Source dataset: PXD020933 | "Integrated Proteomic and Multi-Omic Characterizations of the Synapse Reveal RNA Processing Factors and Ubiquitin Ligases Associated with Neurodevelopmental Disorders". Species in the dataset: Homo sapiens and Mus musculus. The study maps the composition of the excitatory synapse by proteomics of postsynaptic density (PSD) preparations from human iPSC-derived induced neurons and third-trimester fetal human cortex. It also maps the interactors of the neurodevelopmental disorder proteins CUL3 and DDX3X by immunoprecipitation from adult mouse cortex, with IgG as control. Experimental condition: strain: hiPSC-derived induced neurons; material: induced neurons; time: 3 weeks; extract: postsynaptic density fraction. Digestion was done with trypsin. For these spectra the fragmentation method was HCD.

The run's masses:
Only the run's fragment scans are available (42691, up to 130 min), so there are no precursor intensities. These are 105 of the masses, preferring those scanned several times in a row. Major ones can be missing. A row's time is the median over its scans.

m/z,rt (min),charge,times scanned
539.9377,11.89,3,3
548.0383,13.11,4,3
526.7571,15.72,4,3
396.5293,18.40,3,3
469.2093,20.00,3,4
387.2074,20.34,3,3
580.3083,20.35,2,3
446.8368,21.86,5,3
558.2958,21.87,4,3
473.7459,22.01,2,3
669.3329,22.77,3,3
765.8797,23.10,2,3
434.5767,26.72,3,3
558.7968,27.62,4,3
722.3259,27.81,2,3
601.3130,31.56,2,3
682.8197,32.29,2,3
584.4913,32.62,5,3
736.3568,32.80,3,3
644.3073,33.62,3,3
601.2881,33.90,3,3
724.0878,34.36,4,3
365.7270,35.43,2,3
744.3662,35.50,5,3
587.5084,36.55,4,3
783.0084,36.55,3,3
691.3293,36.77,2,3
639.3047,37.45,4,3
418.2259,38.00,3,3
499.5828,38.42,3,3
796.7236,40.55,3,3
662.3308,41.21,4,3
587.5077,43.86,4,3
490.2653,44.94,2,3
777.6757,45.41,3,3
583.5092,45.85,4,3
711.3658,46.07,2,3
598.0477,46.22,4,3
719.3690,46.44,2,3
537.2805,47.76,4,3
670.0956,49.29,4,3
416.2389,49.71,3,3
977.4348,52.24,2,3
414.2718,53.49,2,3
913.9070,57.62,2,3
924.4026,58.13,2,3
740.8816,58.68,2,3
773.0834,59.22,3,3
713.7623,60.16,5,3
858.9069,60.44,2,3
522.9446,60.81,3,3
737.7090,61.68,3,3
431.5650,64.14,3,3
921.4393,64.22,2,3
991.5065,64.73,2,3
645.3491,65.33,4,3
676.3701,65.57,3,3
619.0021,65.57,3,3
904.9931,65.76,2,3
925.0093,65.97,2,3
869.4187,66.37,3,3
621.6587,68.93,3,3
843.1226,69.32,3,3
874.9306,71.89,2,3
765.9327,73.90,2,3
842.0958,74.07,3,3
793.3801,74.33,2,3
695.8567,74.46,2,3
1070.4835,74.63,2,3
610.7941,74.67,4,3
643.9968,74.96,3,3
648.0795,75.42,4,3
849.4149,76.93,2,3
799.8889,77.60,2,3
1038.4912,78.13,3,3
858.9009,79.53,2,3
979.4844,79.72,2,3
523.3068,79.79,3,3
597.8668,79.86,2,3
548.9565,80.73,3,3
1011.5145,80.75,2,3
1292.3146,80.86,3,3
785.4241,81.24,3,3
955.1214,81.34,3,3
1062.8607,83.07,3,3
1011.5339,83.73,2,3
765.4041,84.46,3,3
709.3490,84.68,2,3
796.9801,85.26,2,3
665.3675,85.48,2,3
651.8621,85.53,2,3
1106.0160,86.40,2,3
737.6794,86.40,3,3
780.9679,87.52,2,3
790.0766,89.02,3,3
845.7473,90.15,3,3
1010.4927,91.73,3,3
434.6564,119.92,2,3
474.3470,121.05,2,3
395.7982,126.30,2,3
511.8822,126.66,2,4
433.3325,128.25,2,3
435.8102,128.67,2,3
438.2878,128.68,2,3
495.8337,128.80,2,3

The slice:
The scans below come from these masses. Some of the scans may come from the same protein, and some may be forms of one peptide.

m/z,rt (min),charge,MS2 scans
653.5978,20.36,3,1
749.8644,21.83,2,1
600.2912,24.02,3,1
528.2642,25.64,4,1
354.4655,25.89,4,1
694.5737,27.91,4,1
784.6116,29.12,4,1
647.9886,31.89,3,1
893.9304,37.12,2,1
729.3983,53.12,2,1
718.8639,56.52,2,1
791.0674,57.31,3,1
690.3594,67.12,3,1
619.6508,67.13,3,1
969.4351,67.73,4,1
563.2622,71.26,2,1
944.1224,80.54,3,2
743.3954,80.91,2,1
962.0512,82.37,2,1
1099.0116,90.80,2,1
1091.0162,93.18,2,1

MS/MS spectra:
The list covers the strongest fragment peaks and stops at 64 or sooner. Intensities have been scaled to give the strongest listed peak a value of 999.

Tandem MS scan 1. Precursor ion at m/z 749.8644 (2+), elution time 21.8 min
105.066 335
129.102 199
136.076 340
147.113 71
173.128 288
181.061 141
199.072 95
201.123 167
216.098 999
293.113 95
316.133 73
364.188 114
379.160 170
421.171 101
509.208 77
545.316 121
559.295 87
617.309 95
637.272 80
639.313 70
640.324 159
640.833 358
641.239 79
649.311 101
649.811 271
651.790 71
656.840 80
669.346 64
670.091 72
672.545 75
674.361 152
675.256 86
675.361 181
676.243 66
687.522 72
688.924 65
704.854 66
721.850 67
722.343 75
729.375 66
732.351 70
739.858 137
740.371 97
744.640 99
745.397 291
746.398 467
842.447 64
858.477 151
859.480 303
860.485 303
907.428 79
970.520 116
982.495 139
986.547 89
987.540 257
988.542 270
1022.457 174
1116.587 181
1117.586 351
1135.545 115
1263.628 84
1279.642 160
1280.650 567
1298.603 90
Ions assigned: 147.11: y1 +K; 907.43: y7; 1022.46: y8 +D; 1135.55: y9 +L; 1298.60: y10 +Y; 649.81: y10^2; 201.12: b2 +SI; 364.19: b3 +Y; 129.10: y1-H2O; 173.13: a2; 136.08: immonium Y
Best candidate: SIYLDKNEQC(+57.02)TK (0.90)
Protein: Testican-3 (SPOCK3, Q9BQ16)

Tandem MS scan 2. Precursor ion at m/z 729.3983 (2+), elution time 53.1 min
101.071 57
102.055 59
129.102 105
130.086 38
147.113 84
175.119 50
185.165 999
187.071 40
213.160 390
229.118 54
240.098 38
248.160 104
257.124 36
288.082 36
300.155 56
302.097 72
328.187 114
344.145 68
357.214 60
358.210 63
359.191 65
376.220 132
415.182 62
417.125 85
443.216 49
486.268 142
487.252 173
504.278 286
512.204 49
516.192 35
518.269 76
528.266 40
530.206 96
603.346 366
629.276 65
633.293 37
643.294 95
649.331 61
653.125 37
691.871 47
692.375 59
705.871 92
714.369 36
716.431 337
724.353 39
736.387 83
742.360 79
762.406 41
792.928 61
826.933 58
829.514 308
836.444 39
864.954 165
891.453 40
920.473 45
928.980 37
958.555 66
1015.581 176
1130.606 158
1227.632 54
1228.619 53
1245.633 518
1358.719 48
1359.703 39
Ions assigned: 147.11: y1 +K; 248.16: y2 +T; 376.22: y3 +Q; 504.28: y4 +Q; 603.35: y5 +V; 716.43: y6 +L; 829.51: y7 +L; 958.56: y8 +E; 1015.58: y9 +G; 1130.61: y10 +D; 1245.63: y11 +D; 1358.72: y12 +L; 213.16: b2 +VL; 328.19: b3 +D; 443.22: b4 +D; 629.28: b6 +GE; 742.36: b7 +L; 129.10: y1-H2O; 130.09: y1-NH3; 358.21: y3-H2O; 359.19: y3-NH3; 486.27: y4-H2O; 487.25: y4-NH3; 1227.63: y11-H2O; 724.35: b7-H2O; 185.17: a2; 714.37: a7; 187.07: internal GE; 229.12: internal LD; 257.12: internal QQ; 288.08: internal DDG; 300.16: internal GEL; 302.10: internal DGE; 344.15: internal LDD; 415.18: internal DGEL; 417.13: internal DDGE; 101.07: immonium Q; 102.06: immonium E
Best candidate: VLDDGELLVQQTK (0.99)
Protein: Vesicle-fusing ATPase (NSF, P46459)

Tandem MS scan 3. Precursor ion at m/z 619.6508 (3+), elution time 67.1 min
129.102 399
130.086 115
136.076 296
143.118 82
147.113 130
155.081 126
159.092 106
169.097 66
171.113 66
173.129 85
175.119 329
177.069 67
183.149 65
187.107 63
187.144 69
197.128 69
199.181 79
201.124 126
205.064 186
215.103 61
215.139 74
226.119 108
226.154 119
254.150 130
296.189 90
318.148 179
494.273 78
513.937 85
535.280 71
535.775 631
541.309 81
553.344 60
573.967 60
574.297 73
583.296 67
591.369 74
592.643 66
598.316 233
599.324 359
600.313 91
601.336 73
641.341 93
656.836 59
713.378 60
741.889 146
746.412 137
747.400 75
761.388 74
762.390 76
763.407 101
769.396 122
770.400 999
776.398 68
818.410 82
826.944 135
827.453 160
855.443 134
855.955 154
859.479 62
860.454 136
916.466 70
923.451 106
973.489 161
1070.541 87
Ions assigned: 175.12: y1 +R; 591.37: y4 +IFR; 296.19: y4^2; 535.28: y8^2; 599.32: y9^2 +K; 656.84: y10^2 +D; 713.38: y11^2 +L; 741.89: y12^2 +G; 770.40: y13^2 +G; 513.94: y13^3; 826.94: y14^2 +I; 205.06: b2 +M(+15.99)G; 318.15: b3 +I; 776.40: y6-NH3; 761.39: y13-H2O^2; 254.15: b3-CH4SO; 177.07: a2; 598.32: precursor-CH4SO^3; 827.45: y14^2 13C
Best candidate: M(+15.99)GIGGLDKEFSDIFRR (0.99)
Protein: Vesicle-fusing ATPase (NSF, P46459)

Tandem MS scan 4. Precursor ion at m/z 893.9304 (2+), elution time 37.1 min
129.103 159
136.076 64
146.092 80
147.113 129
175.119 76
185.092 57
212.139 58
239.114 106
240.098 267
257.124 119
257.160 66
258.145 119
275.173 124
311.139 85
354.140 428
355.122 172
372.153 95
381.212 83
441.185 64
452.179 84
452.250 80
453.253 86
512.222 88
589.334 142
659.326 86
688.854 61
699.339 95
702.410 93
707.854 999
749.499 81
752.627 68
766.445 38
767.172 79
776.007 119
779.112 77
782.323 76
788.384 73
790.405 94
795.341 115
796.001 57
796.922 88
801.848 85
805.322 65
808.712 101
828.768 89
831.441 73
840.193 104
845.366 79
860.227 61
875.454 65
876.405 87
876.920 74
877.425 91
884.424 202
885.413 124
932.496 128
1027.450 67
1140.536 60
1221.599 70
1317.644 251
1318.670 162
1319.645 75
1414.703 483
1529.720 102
Ions assigned: 147.11: y1 +K; 275.17: y2 +Q; 589.33: y5 +SNI; 702.41: y6 +L; 831.44: y7 +E; 932.50: y8 +T; 1317.64: y11 +PC(+57.02)Q; 659.33: y11^2; 1414.70: y12 +P; 707.85: y12^2; 1529.72: y13 +D; 257.12: b2 +QQ; 372.15: b3 +D; 129.10: y1-H2O; 257.16: y2-H2O; 258.15: y2-NH3; 699.34: y12-NH3^2; 239.11: b2-H2O; 240.10: b2-NH3; 354.14: b3-H2O; 355.12: b3-NH3; 452.18: b4-NH3; 884.42: precursor-H2O^2
Best candidate: QQDPPC(+57.02)QTELSNIQK with an M+1 precursor (0.99)
Protein: Testican-3 (SPOCK3, Q9BQ16)

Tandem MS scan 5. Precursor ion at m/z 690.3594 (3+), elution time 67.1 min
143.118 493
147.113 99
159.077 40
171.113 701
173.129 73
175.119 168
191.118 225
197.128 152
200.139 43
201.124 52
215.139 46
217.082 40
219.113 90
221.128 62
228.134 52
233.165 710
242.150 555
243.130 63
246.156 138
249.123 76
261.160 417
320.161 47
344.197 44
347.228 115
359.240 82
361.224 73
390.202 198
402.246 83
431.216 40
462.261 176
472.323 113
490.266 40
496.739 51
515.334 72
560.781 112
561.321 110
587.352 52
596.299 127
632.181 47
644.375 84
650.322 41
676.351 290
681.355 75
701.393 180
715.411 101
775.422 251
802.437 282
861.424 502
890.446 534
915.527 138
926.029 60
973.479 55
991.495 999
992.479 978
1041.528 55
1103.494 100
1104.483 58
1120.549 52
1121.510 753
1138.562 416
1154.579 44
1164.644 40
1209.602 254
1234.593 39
Ions assigned: none made
Best candidate: no reliable match

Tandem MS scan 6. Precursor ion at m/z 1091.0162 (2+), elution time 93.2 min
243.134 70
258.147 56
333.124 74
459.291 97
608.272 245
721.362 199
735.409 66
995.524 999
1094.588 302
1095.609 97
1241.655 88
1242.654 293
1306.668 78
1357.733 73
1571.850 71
Ions assigned: 459.29: y4; 735.41: y6 +FE; 995.52: y8 +PY; 1094.59: y9 +V; 1241.66: y10 +F; 333.12: b3 +MSN; 258.15: y2-NH3; 608.27: internal PYFEA; 721.36: internal PYFEAI
Best candidate: MSNYDTDLFVPYFEAIQK (0.90)
Protein: Alanine--tRNA ligase, cytoplasmic (AARS1, P49588)

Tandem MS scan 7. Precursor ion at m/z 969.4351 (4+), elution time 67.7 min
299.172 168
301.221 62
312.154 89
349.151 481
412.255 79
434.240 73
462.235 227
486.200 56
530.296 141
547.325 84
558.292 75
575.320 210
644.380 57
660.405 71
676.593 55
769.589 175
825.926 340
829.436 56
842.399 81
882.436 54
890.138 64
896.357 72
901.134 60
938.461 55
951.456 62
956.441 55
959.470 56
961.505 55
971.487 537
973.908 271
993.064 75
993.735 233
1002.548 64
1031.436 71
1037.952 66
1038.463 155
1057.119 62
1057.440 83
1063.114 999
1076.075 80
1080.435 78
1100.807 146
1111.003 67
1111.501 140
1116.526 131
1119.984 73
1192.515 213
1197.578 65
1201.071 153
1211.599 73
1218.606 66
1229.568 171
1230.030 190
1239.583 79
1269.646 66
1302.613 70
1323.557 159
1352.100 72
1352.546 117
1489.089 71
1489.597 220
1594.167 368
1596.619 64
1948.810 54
Ions assigned: 1080.44: y8; 1323.56: y11 +GSV; 973.91: y16^2; 1037.95: y17^2 +K; 1489.09: y24^2; 993.06: y24^3; 1594.17: y26^2 +PL; 1063.11: y26^3; 1100.81: y27^3 +I; 412.26: b4; 575.32: b5 +Y; 1192.52: y19-NH3^2; 558.29: b5-NH3; 956.44: b16-NH3^2; 547.33: a5; 299.17: internal LGQ; 349.15: internal GQY; 462.24: internal LGQY; 486.20: internal PLC(+57.02)D; 1489.60: y24^2 13C
Best candidate: LLGQYIPLC(+57.02)DEDGYYKPTQC(+57.02)HGSVGQC(+57.02)WC(+57.02)VDR (0.90)
Protein: Testican-3 (SPOCK3, Q9BQ16)

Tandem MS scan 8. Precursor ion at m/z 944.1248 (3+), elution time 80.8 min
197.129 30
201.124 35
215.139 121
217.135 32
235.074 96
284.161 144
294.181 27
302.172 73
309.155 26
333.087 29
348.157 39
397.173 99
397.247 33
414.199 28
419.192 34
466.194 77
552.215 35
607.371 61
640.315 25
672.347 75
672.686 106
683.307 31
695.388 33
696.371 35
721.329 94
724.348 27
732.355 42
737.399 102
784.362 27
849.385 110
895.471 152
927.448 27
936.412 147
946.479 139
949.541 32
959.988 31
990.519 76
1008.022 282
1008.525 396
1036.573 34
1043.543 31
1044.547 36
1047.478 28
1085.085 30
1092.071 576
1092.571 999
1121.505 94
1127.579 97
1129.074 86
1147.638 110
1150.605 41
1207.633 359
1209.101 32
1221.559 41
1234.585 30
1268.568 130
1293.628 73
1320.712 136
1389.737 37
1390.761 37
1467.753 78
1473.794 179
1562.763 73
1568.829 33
Ions assigned: 607.37: y4; 695.39: y11^2; 895.47: y15^2; 1008.02: y18^2 +PGA; 1043.54: y19^2 +A; 1092.07: y20^2 +P; 1127.58: y21^2 +A; 1293.63: y24^2 +GDC(+57.02); 397.17: b4-H2O; 215.14: a2; 333.09: internal GDC(+57.02); 1008.53: y18^2 13C; 1092.57: y20^2 13C
Best candidate: EIGDC(+57.02)APAPGAPSTDLC(+57.02)LPALDYLRR with an M+2 precursor (0.90)
Protein: Brefeldin A-inhibited guanine nucleotide-exchange protein 3 (ARFGEF3, Q5TH69)

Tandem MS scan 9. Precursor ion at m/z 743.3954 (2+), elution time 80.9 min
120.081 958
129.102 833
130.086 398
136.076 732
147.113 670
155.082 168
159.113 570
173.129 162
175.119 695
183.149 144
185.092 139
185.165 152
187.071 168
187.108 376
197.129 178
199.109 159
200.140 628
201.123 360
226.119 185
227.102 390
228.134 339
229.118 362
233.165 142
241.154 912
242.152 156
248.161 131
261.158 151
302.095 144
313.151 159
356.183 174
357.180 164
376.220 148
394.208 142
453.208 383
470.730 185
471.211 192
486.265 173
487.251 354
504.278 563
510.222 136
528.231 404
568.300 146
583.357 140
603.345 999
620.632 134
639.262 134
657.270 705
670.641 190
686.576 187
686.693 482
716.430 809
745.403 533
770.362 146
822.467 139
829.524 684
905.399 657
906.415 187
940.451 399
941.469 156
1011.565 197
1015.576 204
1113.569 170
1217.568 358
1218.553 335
Compared with scan 2, this peptide measures about 27.99 Da heavier. Recurring here: scan 2's y1, y2, y3, y4, y5, y6, y7 and y9. Moved by the same mass: scan 2's b2 to 241.15, b3 to 356.18, b4 to 471.21, b6 to 657.27, b7 to 770.36.
Ions assigned: 147.11: y1 +K; 248.16: y2 +T; 376.22: y3 +Q; 504.28: y4 +Q; 603.35: y5 +V; 716.43: y6 +L; 829.52: y7 +L; 1015.58: y9 +GE; 241.15: b2 +(+27.99)-VL; 356.18: b3 +D; 471.21: b4 +D; 528.23: b5 +G; 657.27: b6 +E; 770.36: b7 +L; 129.10: y1-H2O; 130.09: y1-NH3; 486.27: y4-H2O; 487.25: y4-NH3; 1113.57: y10-NH3; 510.22: b5-H2O; 639.26: b6-H2O
Best candidate: (+27.99)-VLDDGELLVQQTK (0.90)
Protein: Vesicle-fusing ATPase (NSF, P46459)

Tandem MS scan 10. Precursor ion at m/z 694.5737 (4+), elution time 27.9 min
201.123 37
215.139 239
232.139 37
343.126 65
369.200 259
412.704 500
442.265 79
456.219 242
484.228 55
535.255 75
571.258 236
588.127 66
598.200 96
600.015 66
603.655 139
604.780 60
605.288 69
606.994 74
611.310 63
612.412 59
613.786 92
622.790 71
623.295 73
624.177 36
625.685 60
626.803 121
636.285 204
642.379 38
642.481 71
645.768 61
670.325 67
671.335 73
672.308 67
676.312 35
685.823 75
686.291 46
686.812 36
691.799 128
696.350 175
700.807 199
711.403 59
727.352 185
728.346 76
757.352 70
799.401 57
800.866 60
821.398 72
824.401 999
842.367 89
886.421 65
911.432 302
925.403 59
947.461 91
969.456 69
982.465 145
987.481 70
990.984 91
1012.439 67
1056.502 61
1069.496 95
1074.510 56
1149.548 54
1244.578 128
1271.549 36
Ions assigned: 232.14: y2 +GR; 369.20: y3 +H; 484.23: y4 +D; 571.26: y5 +S; 670.33: y6 +V; 727.35: y7 +G; 824.40: y8 +P; 412.70: y8^2; 911.43: y9 +S; 456.22: y9^2; 982.47: y10 +A; 1069.50: y11 +S; 535.26: y11^2; 1271.55: y13 +SD; 636.29: y13^2; 700.81: y14^2 +E; 757.35: y15^2 +L; 800.87: y16^2 +S; 215.14: b2 +TI; 611.31: b6; 799.40: b8 +TS; 886.42: b9 +S; 987.48: b10 +T; 1074.51: b11 +S; 691.80: y14-H2O^2; 842.37: y17-H2O^2; 969.46: b10-H2O; 1056.50: b11-H2O; 1244.58: b13-H2O; 622.79: b13-H2O^2; 201.12: internal SL; 623.30: b13-H2O^2 13C
Best candidate: TITSAHTSSTSTSLESDSASPGVSDHGR (0.99)
Protein: Brefeldin A-inhibited guanine nucleotide-exchange protein 3 (ARFGEF3, Q5TH69)

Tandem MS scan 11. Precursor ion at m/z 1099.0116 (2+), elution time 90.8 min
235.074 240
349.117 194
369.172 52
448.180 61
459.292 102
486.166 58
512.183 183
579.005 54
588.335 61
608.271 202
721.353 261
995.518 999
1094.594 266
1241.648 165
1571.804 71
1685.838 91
Compared with scan 6, the neutral mass is about 15.99 Da heavier. Recurring here: scan 6's y4, y8, y9 and y10. Moved by the same mass: scan 6's b3 to 349.12.
Ions assigned: 459.29: y4; 588.34: y5 +E; 995.52: y8 +PYF; 1094.59: y9 +V; 1241.65: y10 +F; 1685.84: y14; 235.07: b2 +M(+15.99)S; 349.12: b3 +N; 512.18: b4 +Y; 448.18: b4-CH4SO; 608.27: internal PYFEA; 721.35: internal PYFEAI
Best candidate: M(+15.99)SNYDTDLFVPYFEAIQK (0.90)
Protein: Alanine--tRNA ligase, cytoplasmic (AARS1, P49588)

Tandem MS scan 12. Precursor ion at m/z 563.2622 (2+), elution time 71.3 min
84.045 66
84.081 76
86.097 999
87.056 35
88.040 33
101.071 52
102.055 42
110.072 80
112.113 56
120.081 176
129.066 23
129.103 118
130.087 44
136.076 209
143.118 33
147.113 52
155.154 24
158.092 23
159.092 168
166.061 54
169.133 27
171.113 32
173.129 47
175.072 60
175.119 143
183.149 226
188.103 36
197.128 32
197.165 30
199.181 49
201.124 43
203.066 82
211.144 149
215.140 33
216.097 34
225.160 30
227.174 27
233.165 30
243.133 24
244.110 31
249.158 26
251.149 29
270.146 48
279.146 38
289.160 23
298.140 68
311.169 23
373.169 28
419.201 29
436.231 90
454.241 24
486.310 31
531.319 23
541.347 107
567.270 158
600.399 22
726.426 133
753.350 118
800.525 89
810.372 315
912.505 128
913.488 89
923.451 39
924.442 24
Ions assigned: 175.12: y1 +R; 289.16: y2 +N; 436.23: y3 +F; 567.27: y4 +M; 753.35: y5 +W; 810.37: y6 +G; 923.45: y7 +L; 203.07: b2 +DS; 373.17: b4 +LG; 158.09: y1-NH3; 419.20: y3-NH3; 298.14: b3-H2O; 88.04: a1; 175.07: a2; 143.12: internal LG-CO; 171.11: internal LG; 173.13: internal SL-CO; 201.12: internal SL; 244.11: internal GW; 86.10: immonium L/I; 87.06: immonium N; 120.08: immonium F; 159.09: immonium W
Best candidate: DSLGWMFNR (0.99)
Protein: Testican-3 (SPOCK3, Q9BQ16)

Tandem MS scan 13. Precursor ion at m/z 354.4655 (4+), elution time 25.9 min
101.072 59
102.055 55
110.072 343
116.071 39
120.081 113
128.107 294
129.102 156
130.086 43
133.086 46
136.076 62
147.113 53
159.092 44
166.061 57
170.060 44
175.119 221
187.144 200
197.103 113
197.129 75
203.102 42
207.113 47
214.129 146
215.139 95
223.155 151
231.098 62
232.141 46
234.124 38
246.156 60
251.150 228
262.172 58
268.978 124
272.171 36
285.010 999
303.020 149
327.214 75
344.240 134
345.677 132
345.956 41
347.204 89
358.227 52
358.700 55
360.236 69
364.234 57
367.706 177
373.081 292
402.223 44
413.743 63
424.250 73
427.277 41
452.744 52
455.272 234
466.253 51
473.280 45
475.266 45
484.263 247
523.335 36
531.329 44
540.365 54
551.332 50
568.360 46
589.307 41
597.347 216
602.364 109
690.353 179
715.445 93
Ions assigned: 175.12: y1 +R; 246.16: y2 +A; 347.20: y3 +T; 484.26: y4 +H; 597.35: y5 +I; 367.71: y6^2 +H; 424.25: y7^2 +L; 214.13: b2 +GR; 327.21: b3 +L; 455.27: b4 +Q; 568.36: b5 +I; 466.25: y4-H2O; 234.12: y4-NH3^2; 358.70: y6-H2O^2; 197.10: b2-NH3; 551.33: b5-NH3; 427.28: a4; 540.37: a5; 364.23: internal ILH; 101.07: immonium Q; 110.07: immonium H
Best candidate: GRLQILHIHTAR (0.99)
Protein: Vesicle-fusing ATPase (NSF, P46459)

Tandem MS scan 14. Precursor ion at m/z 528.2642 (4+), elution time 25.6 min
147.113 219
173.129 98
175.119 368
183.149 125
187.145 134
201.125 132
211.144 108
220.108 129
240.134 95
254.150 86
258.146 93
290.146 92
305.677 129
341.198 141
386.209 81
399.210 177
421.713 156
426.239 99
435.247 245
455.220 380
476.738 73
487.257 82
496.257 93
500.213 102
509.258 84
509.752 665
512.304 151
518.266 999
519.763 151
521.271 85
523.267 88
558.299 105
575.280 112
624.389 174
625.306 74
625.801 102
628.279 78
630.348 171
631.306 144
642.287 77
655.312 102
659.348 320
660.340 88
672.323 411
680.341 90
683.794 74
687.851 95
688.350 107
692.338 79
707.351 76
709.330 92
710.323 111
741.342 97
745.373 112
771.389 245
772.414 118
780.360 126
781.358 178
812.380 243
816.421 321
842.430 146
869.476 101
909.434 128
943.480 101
Ions assigned: 175.12: y1 +R; 399.21: y3 +SH; 672.32: y5 +C(+57.02)I; 771.39: y6 +V; 842.43: y7 +A; 421.71: y7^2; 943.48: y8 +T; 476.74: b8^2; 575.28: b10-H2O^2; 625.80: b11-H2O^2
Best candidate: HKVC(+57.02)IAQDSQTAVC(+57.02)ISHR (0.90)
Protein: Testican-3 (SPOCK3, Q9BQ16)

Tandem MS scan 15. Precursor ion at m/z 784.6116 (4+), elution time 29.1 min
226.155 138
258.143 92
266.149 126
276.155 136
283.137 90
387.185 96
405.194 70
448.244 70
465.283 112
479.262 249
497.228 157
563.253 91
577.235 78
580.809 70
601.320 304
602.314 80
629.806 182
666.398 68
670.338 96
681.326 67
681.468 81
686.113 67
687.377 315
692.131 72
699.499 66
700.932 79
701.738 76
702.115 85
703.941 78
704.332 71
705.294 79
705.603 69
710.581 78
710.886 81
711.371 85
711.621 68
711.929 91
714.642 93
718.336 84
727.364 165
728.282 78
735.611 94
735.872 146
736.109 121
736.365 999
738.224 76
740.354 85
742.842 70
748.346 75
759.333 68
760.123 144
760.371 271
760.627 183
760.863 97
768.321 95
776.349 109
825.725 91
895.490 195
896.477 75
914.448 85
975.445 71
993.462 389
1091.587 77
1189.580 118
Ions assigned: none made
Best candidate: not identified

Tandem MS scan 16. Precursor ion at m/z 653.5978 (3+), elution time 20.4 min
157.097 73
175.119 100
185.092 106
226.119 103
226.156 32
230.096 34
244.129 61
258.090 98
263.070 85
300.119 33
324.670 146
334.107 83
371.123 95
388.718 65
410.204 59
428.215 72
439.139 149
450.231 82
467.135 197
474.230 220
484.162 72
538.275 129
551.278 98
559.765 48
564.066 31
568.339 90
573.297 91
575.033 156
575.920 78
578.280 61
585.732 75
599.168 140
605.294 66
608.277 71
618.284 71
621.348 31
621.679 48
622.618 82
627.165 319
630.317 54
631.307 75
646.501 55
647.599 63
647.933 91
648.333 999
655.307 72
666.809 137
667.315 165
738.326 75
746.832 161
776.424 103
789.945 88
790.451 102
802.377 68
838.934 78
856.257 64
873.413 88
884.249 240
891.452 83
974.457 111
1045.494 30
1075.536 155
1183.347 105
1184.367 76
Ions assigned: 175.12: y1 +R; 450.23: y4 +STS; 551.28: y5 +T; 648.33: y6 +P; 324.67: y6^2; 776.42: y7 +K; 388.72: y7^2; 891.45: y8 +D; 1075.54: y10 +PS; 538.28: y10^2; 618.28: y11^2 +C(+57.02); 666.81: y12^2 +P; 746.83: y13^2 +C(+57.02); 467.14: b4; 627.17: b5 +C(+57.02); 884.25: b7 +PC(+57.02); 1183.35: b10 +PSD; 630.32: y6-H2O; 631.31: y6-NH3; 738.33: y13-NH3^2; 439.14: a4; 599.17: a5; 856.26: a7; 647.60: precursor-H2O^3; 157.10: internal PS-CO; 185.09: internal PS; 226.16: internal KP; 230.10: internal C(+57.02)P-CO; 244.13: internal DK; 258.09: internal C(+57.02)P; 300.12: internal PSD; 428.22: internal PSDK; 484.16: internal EGHC(+57.02); 647.93: precursor-H2O^3 13C; 667.32: y12^2 13C
Best candidate: C(+39.99)EGHC(+57.02)PC(+57.02)PSDKPTSTSR (0.70)
Protein: Testican-3 (SPOCK3, Q9BQ16), if the peptide is right

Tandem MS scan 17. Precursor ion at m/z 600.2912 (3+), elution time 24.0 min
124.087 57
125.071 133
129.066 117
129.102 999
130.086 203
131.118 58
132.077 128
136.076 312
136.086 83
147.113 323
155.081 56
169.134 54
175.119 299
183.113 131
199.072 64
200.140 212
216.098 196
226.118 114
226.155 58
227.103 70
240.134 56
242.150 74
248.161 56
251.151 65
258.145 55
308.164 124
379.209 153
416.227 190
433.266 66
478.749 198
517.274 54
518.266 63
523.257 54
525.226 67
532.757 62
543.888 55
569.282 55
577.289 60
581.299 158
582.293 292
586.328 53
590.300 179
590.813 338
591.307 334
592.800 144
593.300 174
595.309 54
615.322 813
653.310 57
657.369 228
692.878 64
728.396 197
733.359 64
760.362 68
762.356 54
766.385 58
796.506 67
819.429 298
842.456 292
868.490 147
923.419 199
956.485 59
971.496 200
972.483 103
Ions assigned: 175.12: y1 +R; 518.27: y4 +SQQ; 615.32: y5 +P; 308.16: y5^2; 728.40: y6 +I; 842.46: y7 +N; 971.50: y8 +E; 251.15: b2 +IH; 581.30: b6
Best candidate: IHSSVGSC(+57.02)ENIPSQQR (0.99)
Protein: Kinase suppressor of Ras 2 (KSR2, Q6VAB6)

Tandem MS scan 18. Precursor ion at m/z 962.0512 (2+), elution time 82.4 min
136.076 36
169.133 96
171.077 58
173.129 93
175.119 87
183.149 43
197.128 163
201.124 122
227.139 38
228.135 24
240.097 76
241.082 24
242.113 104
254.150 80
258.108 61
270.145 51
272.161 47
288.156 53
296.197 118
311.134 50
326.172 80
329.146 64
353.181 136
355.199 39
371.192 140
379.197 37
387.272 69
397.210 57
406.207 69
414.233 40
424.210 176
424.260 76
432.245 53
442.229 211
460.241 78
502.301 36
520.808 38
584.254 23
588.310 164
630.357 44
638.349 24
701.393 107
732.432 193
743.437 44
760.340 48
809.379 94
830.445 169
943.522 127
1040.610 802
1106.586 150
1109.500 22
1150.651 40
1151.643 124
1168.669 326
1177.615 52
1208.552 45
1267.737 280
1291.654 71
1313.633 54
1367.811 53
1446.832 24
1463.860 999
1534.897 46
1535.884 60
Ions assigned: 175.12: y1 +R; 387.27: y3 +LV; 502.30: y4 +D; 630.36: y5 +Q; 743.44: y6 +I; 1040.61: y9 +PLS; 520.81: y9^2; 1168.67: y10 +Q; 1267.74: y11 +V; 1463.86: y13 +PV; 732.43: y13^2; 1534.90: y14 +A; 201.12: b2 +SL; 288.16: b3 +S; 460.24: b5 +TA; 1150.65: y10-H2O; 1151.64: y10-NH3; 1446.83: y13-NH3; 270.15: b3-H2O; 371.19: b4-H2O; 442.23: b5-H2O; 638.35: b7-H2O; 173.13: a2; 432.25: a5; 169.13: internal PV-CO; 197.13: internal PV; 228.14: internal VQ; 296.20: internal PVV
Best candidate: SLSTAPVVQPLSIQDLVR (0.99)
Protein: Brefeldin A-inhibited guanine nucleotide-exchange protein 3 (ARFGEF3, Q5TH69)
Further peaks fit a co-eluting peptide: EQPLDEEM(+15.99)KEAFQNAYLELGGLGER [z=3] - 258.11: b2; 588.31: y6; 701.39: y7; 943.52: y9; 1106.59: y10; 1177.62: y11

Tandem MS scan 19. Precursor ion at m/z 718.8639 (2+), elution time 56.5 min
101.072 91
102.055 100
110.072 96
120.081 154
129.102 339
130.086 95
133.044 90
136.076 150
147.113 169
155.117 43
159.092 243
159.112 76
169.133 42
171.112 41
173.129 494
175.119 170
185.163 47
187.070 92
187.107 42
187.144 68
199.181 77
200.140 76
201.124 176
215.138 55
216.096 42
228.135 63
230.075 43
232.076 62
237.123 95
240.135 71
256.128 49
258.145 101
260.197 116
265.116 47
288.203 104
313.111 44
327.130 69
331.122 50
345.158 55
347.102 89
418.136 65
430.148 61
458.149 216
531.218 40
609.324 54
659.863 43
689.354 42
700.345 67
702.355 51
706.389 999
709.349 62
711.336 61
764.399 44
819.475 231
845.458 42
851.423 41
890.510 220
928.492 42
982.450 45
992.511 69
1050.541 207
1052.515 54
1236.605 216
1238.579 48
Ions assigned: 175.12: y1 +R; 288.20: y2 +I; 706.39: y6; 819.48: y7 +L; 890.51: y8 +A; 1050.54: y9 +C(+57.02); 1236.61: y11 +GE; 201.12: b2 +SI; 258.15: b3 +G; 240.14: b3-H2O; 173.13: a2; 171.11: internal IG; 187.07: internal GE; 232.08: internal C(+57.02)A; 256.13: internal PSA; 345.16: internal C(+57.02)AL; 347.10: internal GEC(+57.02); 418.14: internal GEC(+57.02)A; 102.06: immonium E; 133.04: immonium C(cam); 136.08: immonium Y
Best candidate: SIGEC(+57.02)ALPSAYIR (0.99)
Protein: Garnl1 protein (Ralgapa1, B7ZNA3, Mus musculus)

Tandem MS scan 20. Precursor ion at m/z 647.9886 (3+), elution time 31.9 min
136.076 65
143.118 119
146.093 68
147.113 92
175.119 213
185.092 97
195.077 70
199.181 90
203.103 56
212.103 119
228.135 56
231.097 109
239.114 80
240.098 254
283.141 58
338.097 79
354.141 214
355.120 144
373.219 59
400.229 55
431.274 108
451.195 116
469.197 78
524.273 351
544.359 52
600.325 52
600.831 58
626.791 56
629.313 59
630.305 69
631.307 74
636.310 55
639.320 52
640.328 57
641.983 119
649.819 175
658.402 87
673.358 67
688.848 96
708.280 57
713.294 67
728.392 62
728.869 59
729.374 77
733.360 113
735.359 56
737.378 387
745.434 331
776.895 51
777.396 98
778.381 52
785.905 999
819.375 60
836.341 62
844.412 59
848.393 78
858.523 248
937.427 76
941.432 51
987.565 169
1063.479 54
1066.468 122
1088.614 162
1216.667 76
Ions assigned: 175.12: y1 +R; 431.27: y3 +QK; 544.36: y4 +I; 658.40: y5 +N; 745.43: y6 +S; 373.22: y6^2; 858.52: y7 +L; 987.57: y8 +E; 1088.61: y9 +T; 1216.67: y10 +Q; 688.85: y11^2 +C(+57.02); 737.38: y12^2 +P; 785.91: y13^2 +P; 524.27: y13^3; 600.33: y10-NH3^2; 728.87: y12-NH3^2; 776.90: y13-H2O^2; 777.40: y13-NH3^2; 239.11: b2-H2O; 240.10: b2-NH3; 354.14: b3-H2O; 451.20: b4-H2O; 708.28: b6-H2O; 836.34: b7-H2O; 641.98: precursor-H2O^3; 203.10: internal TE-CO; 228.14: internal NI; 231.10: internal TE; 713.29: internal PPC(+57.02)QTE; 600.83: y10-NH3^2 13C; 729.37: y12-NH3^2 13C
Best candidate: QQDPPC(+57.02)QTELSNIQKR (0.99)
Protein: Testican-3 (SPOCK3, Q9BQ16)

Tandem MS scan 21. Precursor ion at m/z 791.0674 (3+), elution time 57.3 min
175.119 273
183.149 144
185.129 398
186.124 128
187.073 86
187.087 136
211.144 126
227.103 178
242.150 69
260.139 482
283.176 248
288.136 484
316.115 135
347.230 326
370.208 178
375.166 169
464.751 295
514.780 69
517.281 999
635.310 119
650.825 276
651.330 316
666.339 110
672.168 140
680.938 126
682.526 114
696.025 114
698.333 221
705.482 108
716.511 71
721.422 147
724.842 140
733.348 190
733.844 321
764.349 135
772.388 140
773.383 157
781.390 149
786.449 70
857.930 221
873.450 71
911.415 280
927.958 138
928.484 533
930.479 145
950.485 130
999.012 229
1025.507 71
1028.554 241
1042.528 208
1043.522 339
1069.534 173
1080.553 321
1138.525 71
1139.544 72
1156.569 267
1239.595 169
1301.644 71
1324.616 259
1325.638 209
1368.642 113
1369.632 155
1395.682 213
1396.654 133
Ions assigned: 517.28: y4; 928.48: y8; 464.75: y8^2; 1043.52: y9 +D; 857.93: y15^2; 950.49: y17^2 +GK; 999.01: y18^2 +P; 1042.53: y19^2 +S; 288.14: b2 +TW; 375.17: b3 +S; 927.96: b17^2; 1025.51: y9-H2O; 260.14: a2; 283.18: internal PGK; 370.21: internal SPGK
Best candidate: TWSPGKPFDQALDPAKDPC(+57.02)LK (0.90)
Protein: Testican-3 (SPOCK3, Q9BQ16)

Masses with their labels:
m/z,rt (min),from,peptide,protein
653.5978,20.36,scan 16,C(+39.99)EGHC(+57.02)PC(+57.02)PSDKPTSTSR (uncertain),"SPOCK3, if the peptide is right"
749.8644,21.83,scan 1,SIYLDKNEQC(+57.02)TK,SPOCK3
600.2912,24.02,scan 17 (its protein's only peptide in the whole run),IHSSVGSC(+57.02)ENIPSQQR,KSR2 (rests on one peptide)
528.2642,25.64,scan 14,HKVC(+57.02)IAQDSQTAVC(+57.02)ISHR,SPOCK3
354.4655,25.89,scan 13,GRLQILHIHTAR,NSF
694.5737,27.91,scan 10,TITSAHTSSTSTSLESDSASPGVSDHGR,ARFGEF3
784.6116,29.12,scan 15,unknown,-
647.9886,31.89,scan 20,QQDPPC(+57.02)QTELSNIQKR,SPOCK3
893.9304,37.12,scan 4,QQDPPC(+57.02)QTELSNIQK with an M+1 precursor,SPOCK3
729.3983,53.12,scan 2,VLDDGELLVQQTK,NSF
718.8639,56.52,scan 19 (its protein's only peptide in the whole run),SIGEC(+57.02)ALPSAYIR,Ralgapa1 (rests on one peptide)
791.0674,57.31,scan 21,TWSPGKPFDQALDPAKDPC(+57.02)LK,SPOCK3
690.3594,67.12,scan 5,unknown,-
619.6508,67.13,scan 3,M(+15.99)GIGGLDKEFSDIFRR,NSF
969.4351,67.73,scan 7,LLGQYIPLC(+57.02)DEDGYYKPTQC(+57.02)HGSVGQC(+57.02)WC(+57.02)VDR,SPOCK3
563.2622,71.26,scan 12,DSLGWMFNR,SPOCK3
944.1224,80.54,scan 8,EIGDC(+57.02)APAPGAPSTDLC(+57.02)LPALDYLRR with an M+2 precursor,ARFGEF3
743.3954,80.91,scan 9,(+27.99)-VLDDGELLVQQTK,NSF
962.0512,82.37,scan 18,SLSTAPVVQPLSIQDLVR,ARFGEF3
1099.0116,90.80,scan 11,M(+15.99)SNYDTDLFVPYFEAIQK,AARS1
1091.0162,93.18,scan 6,MSNYDTDLFVPYFEAIQK,AARS1

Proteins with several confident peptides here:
- Scans 1, 4, 7, 12, 14, 20 and 21: 7 peptides of Testican-3 (SPOCK3, Q9BQ16). These scans cover residues 72-92, 98-115, 251-259, 275-286, 312-327 and 333-364 of its 436 residues. Scan 16 may belong here too.
- Scans 2, 3, 9 and 13: 3 peptides of Vesicle-fusing ATPase (NSF, P46459). These scans cover residues 218-233, 402-413 and 517-529 of its 744 residues.
- Scans 8, 10 and 18: 3 peptides of Brefeldin A-inhibited guanine nucleotide-exchange protein 3 (ARFGEF3, Q5TH69). These scans cover residues 276-303, 1072-1089 and 1372-1397 of its 2177 residues.